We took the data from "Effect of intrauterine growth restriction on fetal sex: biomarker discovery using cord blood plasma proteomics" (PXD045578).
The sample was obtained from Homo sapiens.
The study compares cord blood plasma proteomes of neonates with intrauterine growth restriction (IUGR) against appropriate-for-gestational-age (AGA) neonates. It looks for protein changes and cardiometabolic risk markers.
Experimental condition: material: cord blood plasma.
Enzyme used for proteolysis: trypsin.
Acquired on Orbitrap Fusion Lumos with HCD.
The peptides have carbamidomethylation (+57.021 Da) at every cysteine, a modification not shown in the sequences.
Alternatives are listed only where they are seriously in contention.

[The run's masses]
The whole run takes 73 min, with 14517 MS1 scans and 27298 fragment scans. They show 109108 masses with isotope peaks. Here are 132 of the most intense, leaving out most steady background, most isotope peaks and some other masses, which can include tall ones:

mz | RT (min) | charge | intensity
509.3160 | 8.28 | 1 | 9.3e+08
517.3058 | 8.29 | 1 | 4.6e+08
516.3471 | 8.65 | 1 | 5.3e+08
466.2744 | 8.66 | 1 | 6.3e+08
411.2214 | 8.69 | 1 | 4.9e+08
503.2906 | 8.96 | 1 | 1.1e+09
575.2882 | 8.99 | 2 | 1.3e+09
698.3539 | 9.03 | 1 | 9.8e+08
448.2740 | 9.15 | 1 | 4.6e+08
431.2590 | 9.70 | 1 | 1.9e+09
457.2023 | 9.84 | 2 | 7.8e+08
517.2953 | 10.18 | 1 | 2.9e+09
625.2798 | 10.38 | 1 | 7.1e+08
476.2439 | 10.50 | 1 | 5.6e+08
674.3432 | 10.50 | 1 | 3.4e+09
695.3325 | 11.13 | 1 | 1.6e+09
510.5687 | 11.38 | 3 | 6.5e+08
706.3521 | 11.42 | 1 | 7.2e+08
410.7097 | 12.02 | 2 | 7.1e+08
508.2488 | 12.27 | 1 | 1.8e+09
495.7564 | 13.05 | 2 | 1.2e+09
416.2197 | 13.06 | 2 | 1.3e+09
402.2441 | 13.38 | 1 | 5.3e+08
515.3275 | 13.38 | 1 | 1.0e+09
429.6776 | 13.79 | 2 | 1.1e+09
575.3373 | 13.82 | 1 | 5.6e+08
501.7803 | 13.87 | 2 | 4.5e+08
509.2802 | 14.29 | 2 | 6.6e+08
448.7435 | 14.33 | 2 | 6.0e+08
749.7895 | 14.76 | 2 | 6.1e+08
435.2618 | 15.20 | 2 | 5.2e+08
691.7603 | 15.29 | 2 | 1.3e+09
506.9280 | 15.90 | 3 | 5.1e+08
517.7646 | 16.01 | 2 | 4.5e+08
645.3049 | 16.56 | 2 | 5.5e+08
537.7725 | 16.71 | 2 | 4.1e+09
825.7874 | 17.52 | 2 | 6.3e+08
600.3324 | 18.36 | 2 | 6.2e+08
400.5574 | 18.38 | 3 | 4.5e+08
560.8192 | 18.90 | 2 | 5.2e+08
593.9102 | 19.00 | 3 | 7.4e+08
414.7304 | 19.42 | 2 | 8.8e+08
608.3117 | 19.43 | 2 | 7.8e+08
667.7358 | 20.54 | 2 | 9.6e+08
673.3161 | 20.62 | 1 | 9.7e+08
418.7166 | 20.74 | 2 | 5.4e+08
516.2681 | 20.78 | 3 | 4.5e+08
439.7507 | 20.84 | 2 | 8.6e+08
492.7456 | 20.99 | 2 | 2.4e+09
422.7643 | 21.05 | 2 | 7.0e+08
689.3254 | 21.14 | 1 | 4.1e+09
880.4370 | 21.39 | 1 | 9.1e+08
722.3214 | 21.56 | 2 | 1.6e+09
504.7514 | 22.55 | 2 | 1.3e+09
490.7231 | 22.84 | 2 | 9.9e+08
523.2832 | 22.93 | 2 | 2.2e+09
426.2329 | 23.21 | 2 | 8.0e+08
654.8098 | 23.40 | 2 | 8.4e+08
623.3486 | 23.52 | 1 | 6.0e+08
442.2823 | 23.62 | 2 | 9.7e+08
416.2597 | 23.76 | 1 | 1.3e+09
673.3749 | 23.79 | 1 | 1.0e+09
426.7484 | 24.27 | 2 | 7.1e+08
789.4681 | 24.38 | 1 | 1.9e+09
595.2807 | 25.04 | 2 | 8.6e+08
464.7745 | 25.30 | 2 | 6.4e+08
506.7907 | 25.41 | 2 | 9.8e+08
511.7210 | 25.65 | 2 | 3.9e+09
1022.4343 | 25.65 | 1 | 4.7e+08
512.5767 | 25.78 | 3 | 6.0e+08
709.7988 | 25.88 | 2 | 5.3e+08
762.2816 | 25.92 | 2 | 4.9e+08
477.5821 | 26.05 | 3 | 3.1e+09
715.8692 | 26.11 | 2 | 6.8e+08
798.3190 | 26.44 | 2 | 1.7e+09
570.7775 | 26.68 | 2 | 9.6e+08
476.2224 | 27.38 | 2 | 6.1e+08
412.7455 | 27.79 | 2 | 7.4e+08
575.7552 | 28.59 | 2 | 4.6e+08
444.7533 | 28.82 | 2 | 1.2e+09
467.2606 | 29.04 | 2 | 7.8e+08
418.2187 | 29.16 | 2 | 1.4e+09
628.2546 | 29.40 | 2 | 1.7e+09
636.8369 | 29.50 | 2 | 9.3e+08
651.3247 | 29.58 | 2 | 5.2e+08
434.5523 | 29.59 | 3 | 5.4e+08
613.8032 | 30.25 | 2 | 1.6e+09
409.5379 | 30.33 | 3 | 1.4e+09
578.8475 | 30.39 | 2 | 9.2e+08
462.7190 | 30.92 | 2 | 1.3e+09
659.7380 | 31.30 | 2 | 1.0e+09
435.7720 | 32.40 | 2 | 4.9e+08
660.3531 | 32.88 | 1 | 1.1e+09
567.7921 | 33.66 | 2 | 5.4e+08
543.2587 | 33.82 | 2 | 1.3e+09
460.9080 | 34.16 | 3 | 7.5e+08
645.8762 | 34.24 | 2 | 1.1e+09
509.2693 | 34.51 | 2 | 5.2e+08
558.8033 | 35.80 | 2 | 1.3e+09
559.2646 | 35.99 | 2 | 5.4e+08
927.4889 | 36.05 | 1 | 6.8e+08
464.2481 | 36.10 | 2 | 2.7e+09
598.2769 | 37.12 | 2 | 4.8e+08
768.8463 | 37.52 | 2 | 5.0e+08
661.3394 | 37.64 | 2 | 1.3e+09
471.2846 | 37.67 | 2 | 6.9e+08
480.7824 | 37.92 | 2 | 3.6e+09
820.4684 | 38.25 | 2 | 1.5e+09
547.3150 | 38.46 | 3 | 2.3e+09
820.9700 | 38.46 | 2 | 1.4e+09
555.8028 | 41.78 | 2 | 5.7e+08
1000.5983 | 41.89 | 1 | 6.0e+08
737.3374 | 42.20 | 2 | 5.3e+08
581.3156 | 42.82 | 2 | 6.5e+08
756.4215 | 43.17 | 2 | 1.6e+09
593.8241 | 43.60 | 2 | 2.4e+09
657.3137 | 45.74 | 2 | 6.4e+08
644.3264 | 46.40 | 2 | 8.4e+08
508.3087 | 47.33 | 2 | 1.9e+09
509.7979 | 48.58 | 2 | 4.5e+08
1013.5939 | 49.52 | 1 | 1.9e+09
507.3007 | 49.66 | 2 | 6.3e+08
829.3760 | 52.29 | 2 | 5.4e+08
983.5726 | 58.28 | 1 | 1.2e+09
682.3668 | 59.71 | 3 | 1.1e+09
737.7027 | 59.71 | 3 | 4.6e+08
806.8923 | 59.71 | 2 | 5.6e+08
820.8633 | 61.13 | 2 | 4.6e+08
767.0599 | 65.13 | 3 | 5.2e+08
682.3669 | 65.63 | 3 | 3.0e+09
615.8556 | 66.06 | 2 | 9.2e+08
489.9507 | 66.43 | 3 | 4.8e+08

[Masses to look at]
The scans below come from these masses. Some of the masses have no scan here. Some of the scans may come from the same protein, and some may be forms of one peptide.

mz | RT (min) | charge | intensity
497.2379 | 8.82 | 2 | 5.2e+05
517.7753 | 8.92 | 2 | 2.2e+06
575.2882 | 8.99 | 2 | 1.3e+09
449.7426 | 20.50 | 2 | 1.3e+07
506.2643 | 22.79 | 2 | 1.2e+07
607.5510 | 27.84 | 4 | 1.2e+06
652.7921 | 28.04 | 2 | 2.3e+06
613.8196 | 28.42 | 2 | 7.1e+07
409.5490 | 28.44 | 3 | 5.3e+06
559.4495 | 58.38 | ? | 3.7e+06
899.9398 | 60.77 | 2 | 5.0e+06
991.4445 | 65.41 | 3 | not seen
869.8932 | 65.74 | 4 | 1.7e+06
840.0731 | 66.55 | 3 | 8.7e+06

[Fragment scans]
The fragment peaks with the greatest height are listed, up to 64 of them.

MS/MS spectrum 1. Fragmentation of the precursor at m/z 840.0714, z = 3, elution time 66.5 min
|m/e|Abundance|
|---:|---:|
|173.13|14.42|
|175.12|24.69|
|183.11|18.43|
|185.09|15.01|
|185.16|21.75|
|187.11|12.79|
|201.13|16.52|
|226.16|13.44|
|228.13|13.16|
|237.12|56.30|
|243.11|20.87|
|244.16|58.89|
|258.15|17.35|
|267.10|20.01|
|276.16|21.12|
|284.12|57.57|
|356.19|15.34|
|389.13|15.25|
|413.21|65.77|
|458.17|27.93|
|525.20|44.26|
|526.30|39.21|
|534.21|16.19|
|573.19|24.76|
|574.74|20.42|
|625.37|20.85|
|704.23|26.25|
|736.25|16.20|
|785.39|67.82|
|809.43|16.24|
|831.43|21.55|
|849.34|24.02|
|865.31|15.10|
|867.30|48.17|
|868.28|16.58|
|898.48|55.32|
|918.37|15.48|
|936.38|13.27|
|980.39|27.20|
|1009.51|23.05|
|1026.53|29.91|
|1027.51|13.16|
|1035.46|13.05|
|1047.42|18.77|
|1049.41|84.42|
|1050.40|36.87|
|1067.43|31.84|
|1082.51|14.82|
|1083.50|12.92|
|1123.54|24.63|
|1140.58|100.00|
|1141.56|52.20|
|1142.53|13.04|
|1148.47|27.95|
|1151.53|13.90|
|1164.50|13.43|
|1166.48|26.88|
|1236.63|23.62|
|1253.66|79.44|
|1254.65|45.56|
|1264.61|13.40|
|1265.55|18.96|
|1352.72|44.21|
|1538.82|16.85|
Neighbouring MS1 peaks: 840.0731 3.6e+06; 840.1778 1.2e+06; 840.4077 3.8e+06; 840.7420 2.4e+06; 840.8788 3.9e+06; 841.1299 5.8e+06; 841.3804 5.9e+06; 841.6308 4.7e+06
Assignments:
ion	m/z
y9	1140.58
b9-H2O	1049.41
y10	1253.66
y6	785.39
y3	413.21
y7	898.48
b7	867.30
y11	1352.72
y4	526.30
b9	1067.43
y8	1026.53
b10-H2O	1148.47
int(PCAE)	458.17
b8	980.39
b10	1166.48
b6	704.23
int(PCAED)	573.19
y9-NH3	1123.54
y10-NH3	1236.63
y8-NH3	1009.51
y2	276.16
int(NQ)	243.11
y5	625.37
b11	1265.55
y13	1538.82
int(LNQ)	356.19
b3	389.13
int(LN)	228.13
int(SV)	187.11
Candidate peptides:
* MPCAEDYLSVVLNQLCVLHEK: 0.98

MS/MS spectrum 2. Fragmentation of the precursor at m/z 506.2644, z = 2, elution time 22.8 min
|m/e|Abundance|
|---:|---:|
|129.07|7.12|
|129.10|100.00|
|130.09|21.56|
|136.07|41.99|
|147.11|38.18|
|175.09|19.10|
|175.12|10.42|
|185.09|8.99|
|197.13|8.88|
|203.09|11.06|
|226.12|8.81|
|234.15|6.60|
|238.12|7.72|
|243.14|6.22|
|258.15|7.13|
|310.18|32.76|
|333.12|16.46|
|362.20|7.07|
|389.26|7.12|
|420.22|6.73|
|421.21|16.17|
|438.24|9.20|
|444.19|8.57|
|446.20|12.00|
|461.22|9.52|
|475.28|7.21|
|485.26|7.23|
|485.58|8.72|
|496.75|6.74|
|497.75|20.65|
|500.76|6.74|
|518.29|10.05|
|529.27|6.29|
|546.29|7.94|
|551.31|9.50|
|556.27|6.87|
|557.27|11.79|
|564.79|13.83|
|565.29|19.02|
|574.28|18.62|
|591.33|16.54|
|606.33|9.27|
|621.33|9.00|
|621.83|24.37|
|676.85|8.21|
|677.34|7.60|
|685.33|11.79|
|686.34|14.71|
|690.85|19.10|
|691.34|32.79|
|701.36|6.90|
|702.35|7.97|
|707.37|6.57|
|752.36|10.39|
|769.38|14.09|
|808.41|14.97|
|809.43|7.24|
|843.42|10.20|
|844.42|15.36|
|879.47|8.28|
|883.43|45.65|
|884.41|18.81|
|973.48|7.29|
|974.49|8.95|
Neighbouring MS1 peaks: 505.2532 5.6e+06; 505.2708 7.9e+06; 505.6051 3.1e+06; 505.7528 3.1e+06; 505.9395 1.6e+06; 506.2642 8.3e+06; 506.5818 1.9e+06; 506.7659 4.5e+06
Assignments:
ion	m/z
y1-H2O	129.10
y6	883.43
imm. Y	136.07
y1	147.11
y2	310.18
y1-NH3	130.09
parent-NH3++	497.75
y3-NH3	421.21
y5	769.38
int(NW[Dioxidation]I)	446.20
b4-NH3	557.27
b5-NH3	685.33
y5-NH3	752.36
b3	461.22
y4	551.31
y3	438.24
b2-NH3	226.12
b3-NH3	444.19
b5	702.35
b2	243.14
Candidate peptides:
* KNW[Dioxidation]IQYK: 0.90

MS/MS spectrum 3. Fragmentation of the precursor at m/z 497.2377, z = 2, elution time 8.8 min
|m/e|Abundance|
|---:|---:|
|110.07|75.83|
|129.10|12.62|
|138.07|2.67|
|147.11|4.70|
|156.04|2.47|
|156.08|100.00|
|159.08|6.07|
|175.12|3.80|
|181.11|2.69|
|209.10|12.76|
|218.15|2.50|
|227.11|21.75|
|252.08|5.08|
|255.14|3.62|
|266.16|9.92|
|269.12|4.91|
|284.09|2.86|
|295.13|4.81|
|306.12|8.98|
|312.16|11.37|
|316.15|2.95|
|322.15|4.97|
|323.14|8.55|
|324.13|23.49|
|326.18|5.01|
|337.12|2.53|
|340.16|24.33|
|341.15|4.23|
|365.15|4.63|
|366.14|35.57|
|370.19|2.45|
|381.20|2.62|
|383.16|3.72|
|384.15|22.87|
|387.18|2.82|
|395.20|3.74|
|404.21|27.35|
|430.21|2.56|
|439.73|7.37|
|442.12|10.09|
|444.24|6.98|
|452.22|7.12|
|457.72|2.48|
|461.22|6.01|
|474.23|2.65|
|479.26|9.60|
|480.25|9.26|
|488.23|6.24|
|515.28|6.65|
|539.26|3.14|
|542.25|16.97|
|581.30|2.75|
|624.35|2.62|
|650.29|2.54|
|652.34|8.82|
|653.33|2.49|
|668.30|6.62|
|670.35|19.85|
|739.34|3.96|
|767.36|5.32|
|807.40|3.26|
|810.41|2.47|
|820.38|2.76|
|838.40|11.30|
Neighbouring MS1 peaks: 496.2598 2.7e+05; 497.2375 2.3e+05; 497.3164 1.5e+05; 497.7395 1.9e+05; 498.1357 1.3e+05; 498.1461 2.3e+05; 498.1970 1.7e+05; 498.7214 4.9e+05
Assignments:
ion	m/z
y1	156.08
imm. H	110.07
y7++	404.21
b3	324.13
y2	227.11
y6	670.35
y5	542.25
y2-H2O	209.10
b8	838.40
int(HK)	266.16
b3-H2O	306.12
y6-H2O	652.34
y8++	439.73
b4	452.22
int(KSEV)	444.24
b6	668.30
parent-H2O++	488.23
a2	159.08
b7	767.36
y3	326.18
y7-H2O++	395.20
y7	807.40
b5	539.26
int(SEVA)	387.18
b8-H2O	820.38
y1-H2O	138.07
b6-H2O	650.29
y6-NH3	653.33
Candidate peptides:
* DAHKSEVAH: 0.99

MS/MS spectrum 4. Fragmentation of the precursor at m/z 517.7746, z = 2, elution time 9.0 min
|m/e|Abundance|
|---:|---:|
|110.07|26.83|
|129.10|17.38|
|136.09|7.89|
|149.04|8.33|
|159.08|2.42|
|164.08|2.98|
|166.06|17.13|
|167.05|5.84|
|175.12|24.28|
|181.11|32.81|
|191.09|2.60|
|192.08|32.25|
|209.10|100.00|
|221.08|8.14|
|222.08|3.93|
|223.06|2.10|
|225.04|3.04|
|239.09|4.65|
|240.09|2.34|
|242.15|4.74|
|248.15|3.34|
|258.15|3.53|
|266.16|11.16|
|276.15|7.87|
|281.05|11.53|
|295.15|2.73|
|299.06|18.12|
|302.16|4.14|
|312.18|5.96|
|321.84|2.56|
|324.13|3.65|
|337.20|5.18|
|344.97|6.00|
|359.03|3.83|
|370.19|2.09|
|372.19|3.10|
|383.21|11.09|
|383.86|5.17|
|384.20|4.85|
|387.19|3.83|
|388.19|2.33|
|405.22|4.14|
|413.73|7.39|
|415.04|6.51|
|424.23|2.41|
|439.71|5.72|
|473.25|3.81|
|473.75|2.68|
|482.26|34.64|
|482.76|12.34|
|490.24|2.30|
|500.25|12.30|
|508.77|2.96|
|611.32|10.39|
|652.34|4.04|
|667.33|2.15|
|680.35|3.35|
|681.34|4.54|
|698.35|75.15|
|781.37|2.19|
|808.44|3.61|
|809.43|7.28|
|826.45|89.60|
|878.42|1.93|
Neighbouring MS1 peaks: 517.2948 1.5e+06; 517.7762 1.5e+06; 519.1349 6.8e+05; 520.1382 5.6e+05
Assignments:
ion	m/z
b2	209.10
y7	826.45
y6	698.35
a2	181.11
imm. H	110.07
y1	175.12
int(HK)	266.16
y3	383.21
y5	611.32
y7++	413.73
y7-NH3	809.43
y2	312.18
b3	337.20
y7-NH3++	405.22
b6	652.34
y8-H2O++	473.25
y7-H2O	808.44
y6-H2O	680.35
parent-H2O++	508.77
y2-NH3	295.15
y8-NH3++	473.75
b2-H2O	191.09
b4	424.23
Candidate peptides:
* AHKSEVAHR: 0.99

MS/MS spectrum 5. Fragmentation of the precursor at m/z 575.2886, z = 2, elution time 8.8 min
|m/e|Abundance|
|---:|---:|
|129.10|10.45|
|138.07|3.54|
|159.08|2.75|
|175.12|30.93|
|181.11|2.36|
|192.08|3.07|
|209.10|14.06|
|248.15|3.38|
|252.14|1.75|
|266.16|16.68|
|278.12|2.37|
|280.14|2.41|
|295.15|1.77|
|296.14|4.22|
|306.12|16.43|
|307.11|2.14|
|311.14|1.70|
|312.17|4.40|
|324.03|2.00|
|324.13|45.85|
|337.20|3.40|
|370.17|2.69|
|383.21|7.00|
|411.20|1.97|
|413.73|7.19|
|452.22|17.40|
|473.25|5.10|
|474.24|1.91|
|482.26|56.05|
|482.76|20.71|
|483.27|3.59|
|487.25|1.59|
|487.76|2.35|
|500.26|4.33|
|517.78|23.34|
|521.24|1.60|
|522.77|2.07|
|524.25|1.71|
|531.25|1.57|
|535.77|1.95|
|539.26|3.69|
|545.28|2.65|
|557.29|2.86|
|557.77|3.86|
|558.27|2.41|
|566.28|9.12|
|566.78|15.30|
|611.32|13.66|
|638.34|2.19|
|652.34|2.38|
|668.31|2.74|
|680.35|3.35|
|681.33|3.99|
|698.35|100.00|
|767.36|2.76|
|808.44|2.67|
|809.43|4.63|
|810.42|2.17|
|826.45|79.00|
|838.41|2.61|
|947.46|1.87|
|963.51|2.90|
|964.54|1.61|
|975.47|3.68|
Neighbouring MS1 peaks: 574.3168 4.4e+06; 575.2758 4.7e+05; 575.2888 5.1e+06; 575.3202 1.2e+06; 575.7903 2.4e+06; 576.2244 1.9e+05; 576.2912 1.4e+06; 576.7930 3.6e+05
Compared with scan 4, this peptide measures about 115.03 Da heavier. Shared peaks include that scan's y1, y2, y3, y5, y6, y7 and y7++. Shifted by that mass: scan 4's b2 to 324.13 (b3 here), b3 to 452.22 (b4 here), b6 to 767.36 (b7 here).
Assignments:
ion	m/z
y6	698.35
y7	826.45
y8++	482.26
b3	324.13
y1	175.12
y9++	517.78
b4	452.22
int(HK)	266.16
b3-H2O	306.12
parent-NH3++	566.78
int(AH)	209.10
y5	611.32
parent-H2O++	566.28
y7++	413.73
y3	383.21
y8-H2O++	473.25
y7-NH3	809.43
y2	312.17
a3	296.14
y6-NH3	681.33
b9	975.47
int(AHK)	337.20
y6-H2O	680.35
y8	963.51
b7	767.36
a2	159.08
y7-H2O	808.44
b8	838.41
int(AH-CO)	181.11
a9	947.46
y2-NH3	295.15
b5-H2O	521.24
Candidate peptides:
* DAHKSEVAHR: 0.99

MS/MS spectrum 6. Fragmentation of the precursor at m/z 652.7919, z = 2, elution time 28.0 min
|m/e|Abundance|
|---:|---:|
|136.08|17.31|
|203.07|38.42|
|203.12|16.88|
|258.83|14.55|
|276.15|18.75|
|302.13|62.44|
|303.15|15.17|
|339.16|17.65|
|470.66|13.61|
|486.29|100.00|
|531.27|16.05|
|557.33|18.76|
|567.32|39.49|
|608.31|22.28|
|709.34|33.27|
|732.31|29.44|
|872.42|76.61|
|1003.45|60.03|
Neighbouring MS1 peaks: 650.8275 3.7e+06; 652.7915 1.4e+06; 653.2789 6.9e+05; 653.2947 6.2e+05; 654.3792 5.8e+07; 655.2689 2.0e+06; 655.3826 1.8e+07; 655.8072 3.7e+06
Assignments:
ion	m/z
y6	872.42
b3	302.13
y7	1003.45
b2	203.07
y5	709.34
y4	608.31
imm. Y	136.08
Candidate peptides:
* SDVMYTDW[Dioxidation]KK: 0.50

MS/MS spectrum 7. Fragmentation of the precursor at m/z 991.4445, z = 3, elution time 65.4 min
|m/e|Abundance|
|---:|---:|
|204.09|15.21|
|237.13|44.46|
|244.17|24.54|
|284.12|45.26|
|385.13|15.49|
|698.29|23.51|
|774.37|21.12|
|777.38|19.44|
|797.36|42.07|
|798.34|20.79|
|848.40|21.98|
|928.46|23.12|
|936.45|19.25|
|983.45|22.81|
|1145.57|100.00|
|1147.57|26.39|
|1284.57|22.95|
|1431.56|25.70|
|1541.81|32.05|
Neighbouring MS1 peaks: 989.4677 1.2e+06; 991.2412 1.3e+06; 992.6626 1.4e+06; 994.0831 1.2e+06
Assignments:
ion	m/z
y11	1145.57
int(PAD)	284.12
b7	797.36
y15	1541.81
b12	1431.56
b6	698.29
y8	848.40
y7	777.38
b3	385.13
Candidate peptides:
* SHCIAEVENDEM[Oxidation]PADLPSLAAD[Dehydrated]FVESK: 0.20
* SHCIAEVENDEM[Oxidation]PADLPSLAADFVE[Dehydrated]SK: 0.10
* SHCIAEVENDEM[Oxidation]PADLPSLAADFVES[Dehydrated]K: 0.10
Localization is not certain.

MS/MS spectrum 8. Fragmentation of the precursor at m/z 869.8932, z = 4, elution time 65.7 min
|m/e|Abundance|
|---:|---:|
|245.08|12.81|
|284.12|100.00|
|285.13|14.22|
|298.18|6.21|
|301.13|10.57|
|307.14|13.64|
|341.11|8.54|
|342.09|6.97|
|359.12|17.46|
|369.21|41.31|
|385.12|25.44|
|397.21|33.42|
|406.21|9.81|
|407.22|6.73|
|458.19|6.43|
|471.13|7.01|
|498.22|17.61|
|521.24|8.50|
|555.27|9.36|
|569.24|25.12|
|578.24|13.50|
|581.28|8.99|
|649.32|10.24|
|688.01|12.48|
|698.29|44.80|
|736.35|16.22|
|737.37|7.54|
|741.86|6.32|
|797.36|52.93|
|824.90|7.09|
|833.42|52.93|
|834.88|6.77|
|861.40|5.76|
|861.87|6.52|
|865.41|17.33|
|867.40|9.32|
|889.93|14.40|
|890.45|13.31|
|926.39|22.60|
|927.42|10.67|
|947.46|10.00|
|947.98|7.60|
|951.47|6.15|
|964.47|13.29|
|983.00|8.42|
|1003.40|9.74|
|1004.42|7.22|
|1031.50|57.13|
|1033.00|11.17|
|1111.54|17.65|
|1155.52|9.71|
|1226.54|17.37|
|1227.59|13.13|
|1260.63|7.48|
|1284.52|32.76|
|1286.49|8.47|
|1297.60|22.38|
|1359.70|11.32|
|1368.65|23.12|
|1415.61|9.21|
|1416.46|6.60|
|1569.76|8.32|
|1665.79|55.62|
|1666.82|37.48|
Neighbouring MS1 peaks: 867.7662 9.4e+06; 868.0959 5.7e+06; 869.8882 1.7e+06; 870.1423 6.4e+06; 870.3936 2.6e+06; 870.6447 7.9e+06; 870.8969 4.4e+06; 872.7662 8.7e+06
Assignments:
ion	m/z
int(PAD)	284.12
y19++	1031.50
y15	1665.79
b7	797.36
y15++	833.42
b6	698.29
int(PSLA)	369.21
int(PADL)	397.21
b11	1284.52
b3	385.12
b5	569.24
y12	1368.65
b8	926.39
y11	1297.60
y9	1111.54
b4	498.22
int(END)	359.12
y7	865.41
b5++	285.13
y2	307.14
b10++	578.24
y8	964.47
y19+++	688.01
y5	649.32
y17++	947.46
y3	406.21
int(PSLAAD)	555.27
y4	521.24
y18++	983.00
y15-NH3++	824.90
int(LPS)	298.18
Candidate peptides:
* SHCIAEVENDEMPADLPSLAADFVESKDVCK: 0.99

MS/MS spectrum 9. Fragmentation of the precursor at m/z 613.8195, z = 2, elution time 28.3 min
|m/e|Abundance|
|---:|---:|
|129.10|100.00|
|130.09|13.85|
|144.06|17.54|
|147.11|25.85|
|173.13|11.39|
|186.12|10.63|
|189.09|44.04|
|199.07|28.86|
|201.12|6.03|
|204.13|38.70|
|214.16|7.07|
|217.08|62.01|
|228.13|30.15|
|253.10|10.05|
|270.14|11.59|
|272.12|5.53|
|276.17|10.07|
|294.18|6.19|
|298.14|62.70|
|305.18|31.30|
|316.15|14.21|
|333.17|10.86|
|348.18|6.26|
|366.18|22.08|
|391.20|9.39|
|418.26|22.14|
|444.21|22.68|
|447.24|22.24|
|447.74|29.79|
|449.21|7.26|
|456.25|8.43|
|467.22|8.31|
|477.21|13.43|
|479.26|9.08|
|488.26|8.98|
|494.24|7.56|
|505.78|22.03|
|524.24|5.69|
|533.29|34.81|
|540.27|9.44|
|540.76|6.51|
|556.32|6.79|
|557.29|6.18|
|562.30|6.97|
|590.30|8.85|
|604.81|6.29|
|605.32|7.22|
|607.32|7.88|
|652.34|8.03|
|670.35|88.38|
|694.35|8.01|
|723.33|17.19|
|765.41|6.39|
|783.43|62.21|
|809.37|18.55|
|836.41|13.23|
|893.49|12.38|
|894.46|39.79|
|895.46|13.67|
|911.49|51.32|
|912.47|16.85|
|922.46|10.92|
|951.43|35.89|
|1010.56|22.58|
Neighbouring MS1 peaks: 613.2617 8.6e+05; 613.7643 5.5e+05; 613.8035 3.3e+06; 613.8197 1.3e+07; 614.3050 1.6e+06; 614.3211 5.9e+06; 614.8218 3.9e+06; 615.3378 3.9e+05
Assignments:
ion	m/z
y1-H2O	129.10
y6	670.35
b3-H2O	298.14
y7	783.43
b2	217.08
y8	911.49
a2	189.09
y8-NH3	894.46
y2	204.13
y5	533.29
y3	305.18
int(VQ)	228.13
y8-NH3++	447.74
b2-H2O	199.07
y1	147.11
b4	444.21
y9	1010.56
y8-H2O++	447.24
y4	418.26
int(IHD)	366.18
y9++	505.78
b7	809.37
b3	316.15
y1-NH3	130.09
y8-H2O	893.49
int(TV-CO)	173.13
b8	922.46
y2-H2O	186.12
int(IHDI)	479.26
y8++	456.25
int(HDIT)	467.22
y6-H2O	652.34
b6	694.35
parent-H2O++ isotope	605.32
y10++	556.32
b10++	540.76
parent-H2O++	604.81
b5	557.29
int(TV)	201.12
Candidate peptides:
* DTVQIHDITGK: 0.99

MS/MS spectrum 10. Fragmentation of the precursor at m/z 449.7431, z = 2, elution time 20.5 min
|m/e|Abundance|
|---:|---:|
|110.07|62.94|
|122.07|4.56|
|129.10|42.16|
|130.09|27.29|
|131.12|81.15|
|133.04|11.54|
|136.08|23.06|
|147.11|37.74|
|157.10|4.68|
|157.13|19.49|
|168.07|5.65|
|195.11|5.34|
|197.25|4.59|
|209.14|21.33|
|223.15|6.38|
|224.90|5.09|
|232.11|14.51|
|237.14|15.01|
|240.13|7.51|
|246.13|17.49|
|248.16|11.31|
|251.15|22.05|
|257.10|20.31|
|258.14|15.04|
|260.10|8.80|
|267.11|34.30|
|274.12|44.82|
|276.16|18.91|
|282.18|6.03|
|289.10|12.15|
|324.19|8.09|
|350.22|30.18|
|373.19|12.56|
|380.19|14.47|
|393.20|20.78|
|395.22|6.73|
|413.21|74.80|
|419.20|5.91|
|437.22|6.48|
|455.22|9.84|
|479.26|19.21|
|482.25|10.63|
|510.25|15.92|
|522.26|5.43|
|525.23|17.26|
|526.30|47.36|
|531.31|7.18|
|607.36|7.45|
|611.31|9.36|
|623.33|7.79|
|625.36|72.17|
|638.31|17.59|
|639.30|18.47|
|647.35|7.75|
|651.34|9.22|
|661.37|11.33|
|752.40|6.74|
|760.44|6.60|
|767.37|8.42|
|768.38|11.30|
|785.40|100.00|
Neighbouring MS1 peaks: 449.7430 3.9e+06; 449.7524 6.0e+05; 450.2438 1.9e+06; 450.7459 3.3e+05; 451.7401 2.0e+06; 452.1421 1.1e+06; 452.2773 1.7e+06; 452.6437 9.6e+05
Against scan 1, this peptide measures about 1619.72 Da lighter. Recurring here: that scan's y2, y3, y4, y5 and y6.
Assignments:
ion	m/z
y6	785.40
y3	413.21
y5	625.36
imm. H	110.07
y4	526.30
b2	274.12
y1-H2O	129.10
y1	147.11
int(HE)	267.11
int(VLH)	350.22
y1-NH3	130.09
int(LH)	251.15
y6++	393.20
int(VLHE)	479.26
y2	276.16
a2	246.13
int(CVLH)	510.25
y2-H2O	258.14
int(CV-CO)	232.11
int(LHE)	380.19
b3	373.19
imm. C(cam)	133.04
y6-NH3	768.38
int(CV)	260.10
b5	623.33
y5-H2O	607.36
int(LH-CO)	223.15
Candidate peptides:
* LCVLHEK: 0.99

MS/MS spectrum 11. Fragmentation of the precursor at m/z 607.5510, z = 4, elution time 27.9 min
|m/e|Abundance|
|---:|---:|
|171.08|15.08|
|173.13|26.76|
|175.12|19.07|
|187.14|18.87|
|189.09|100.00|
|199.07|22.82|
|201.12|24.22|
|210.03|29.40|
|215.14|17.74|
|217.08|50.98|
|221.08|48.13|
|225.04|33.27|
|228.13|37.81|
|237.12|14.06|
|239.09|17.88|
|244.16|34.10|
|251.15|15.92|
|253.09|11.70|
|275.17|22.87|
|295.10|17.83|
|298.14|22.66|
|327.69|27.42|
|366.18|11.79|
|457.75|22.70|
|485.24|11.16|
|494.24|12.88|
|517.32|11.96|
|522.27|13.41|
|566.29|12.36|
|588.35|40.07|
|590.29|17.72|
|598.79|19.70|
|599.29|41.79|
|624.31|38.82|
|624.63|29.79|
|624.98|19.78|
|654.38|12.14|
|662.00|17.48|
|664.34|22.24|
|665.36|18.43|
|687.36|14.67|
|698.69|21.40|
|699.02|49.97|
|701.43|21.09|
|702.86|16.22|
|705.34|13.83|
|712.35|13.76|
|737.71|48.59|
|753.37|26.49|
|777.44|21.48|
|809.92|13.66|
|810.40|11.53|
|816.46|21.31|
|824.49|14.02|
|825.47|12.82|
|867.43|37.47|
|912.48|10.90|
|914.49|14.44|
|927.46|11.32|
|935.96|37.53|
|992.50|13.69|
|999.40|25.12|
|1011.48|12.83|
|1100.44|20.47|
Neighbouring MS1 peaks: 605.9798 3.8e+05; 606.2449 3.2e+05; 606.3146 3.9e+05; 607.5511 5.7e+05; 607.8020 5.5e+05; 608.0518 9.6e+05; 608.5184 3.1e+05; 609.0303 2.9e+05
Assignments:
ion	m/z
a2	189.09
b2	217.08
y20+++	737.71
y6	588.35
y17+++	624.31
y17++	935.96
y16++	867.43
y14++	753.37
y2-NH3	201.12
y3	275.17
b2-H2O	199.07
b3-H2O	298.14
y8	816.46
y7	701.43
y18+++	662.00
y13++	702.86
y18++	992.50
y15++	809.92
y5	517.32
int(IHD)	366.18
y17-NH3++	927.46
Candidate peptides:
* DTVQIHDITGKDCQDIANKGAK: 0.99

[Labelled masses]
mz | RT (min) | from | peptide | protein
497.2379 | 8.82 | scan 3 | DAHKSEVAH | ALB
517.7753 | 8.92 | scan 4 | AHKSEVAHR | ALB
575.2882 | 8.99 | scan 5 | DAHKSEVAHR | ALB
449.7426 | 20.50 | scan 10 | LCVLHEK | ALB
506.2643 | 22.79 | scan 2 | KNW[Dioxidation]IQYK | FGG
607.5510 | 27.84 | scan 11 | DTVQIHDITGKDCQDIANKGAK | FGG
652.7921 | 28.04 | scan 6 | SDVMYTDW[Dioxidation]KK (only a guess) | ORM2, if the peptide is right
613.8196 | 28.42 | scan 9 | DTVQIHDITGK | FGG
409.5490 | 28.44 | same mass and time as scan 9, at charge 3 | DTVQIHDITGK | FGG
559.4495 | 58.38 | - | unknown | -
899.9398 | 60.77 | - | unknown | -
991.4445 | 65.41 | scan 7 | SHCIAEVENDEM[Oxidation]PADLPSLAAD[Dehydrated]FVESK (only a guess) | ALB, if the peptide is right
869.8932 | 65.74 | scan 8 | SHCIAEVENDEMPADLPSLAADFVESKDVCK | ALB
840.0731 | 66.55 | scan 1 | MPCAEDYLSVVLNQLCVLHEK | ALB

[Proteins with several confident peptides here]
- Scans 1, 3, 4, 5, 8 and 10: 6 peptides of Albumin (ALB, P02768). These scans cover residues 25-34, 311-341 and 470-490 of its 609 residues. Scan 7 may belong here too.
- Scans 2, 9 and 11: 3 peptides of Fibrinogen gamma chain (FGG, P02679). These scans cover residues 167-188 and 232-238 of its 453 residues.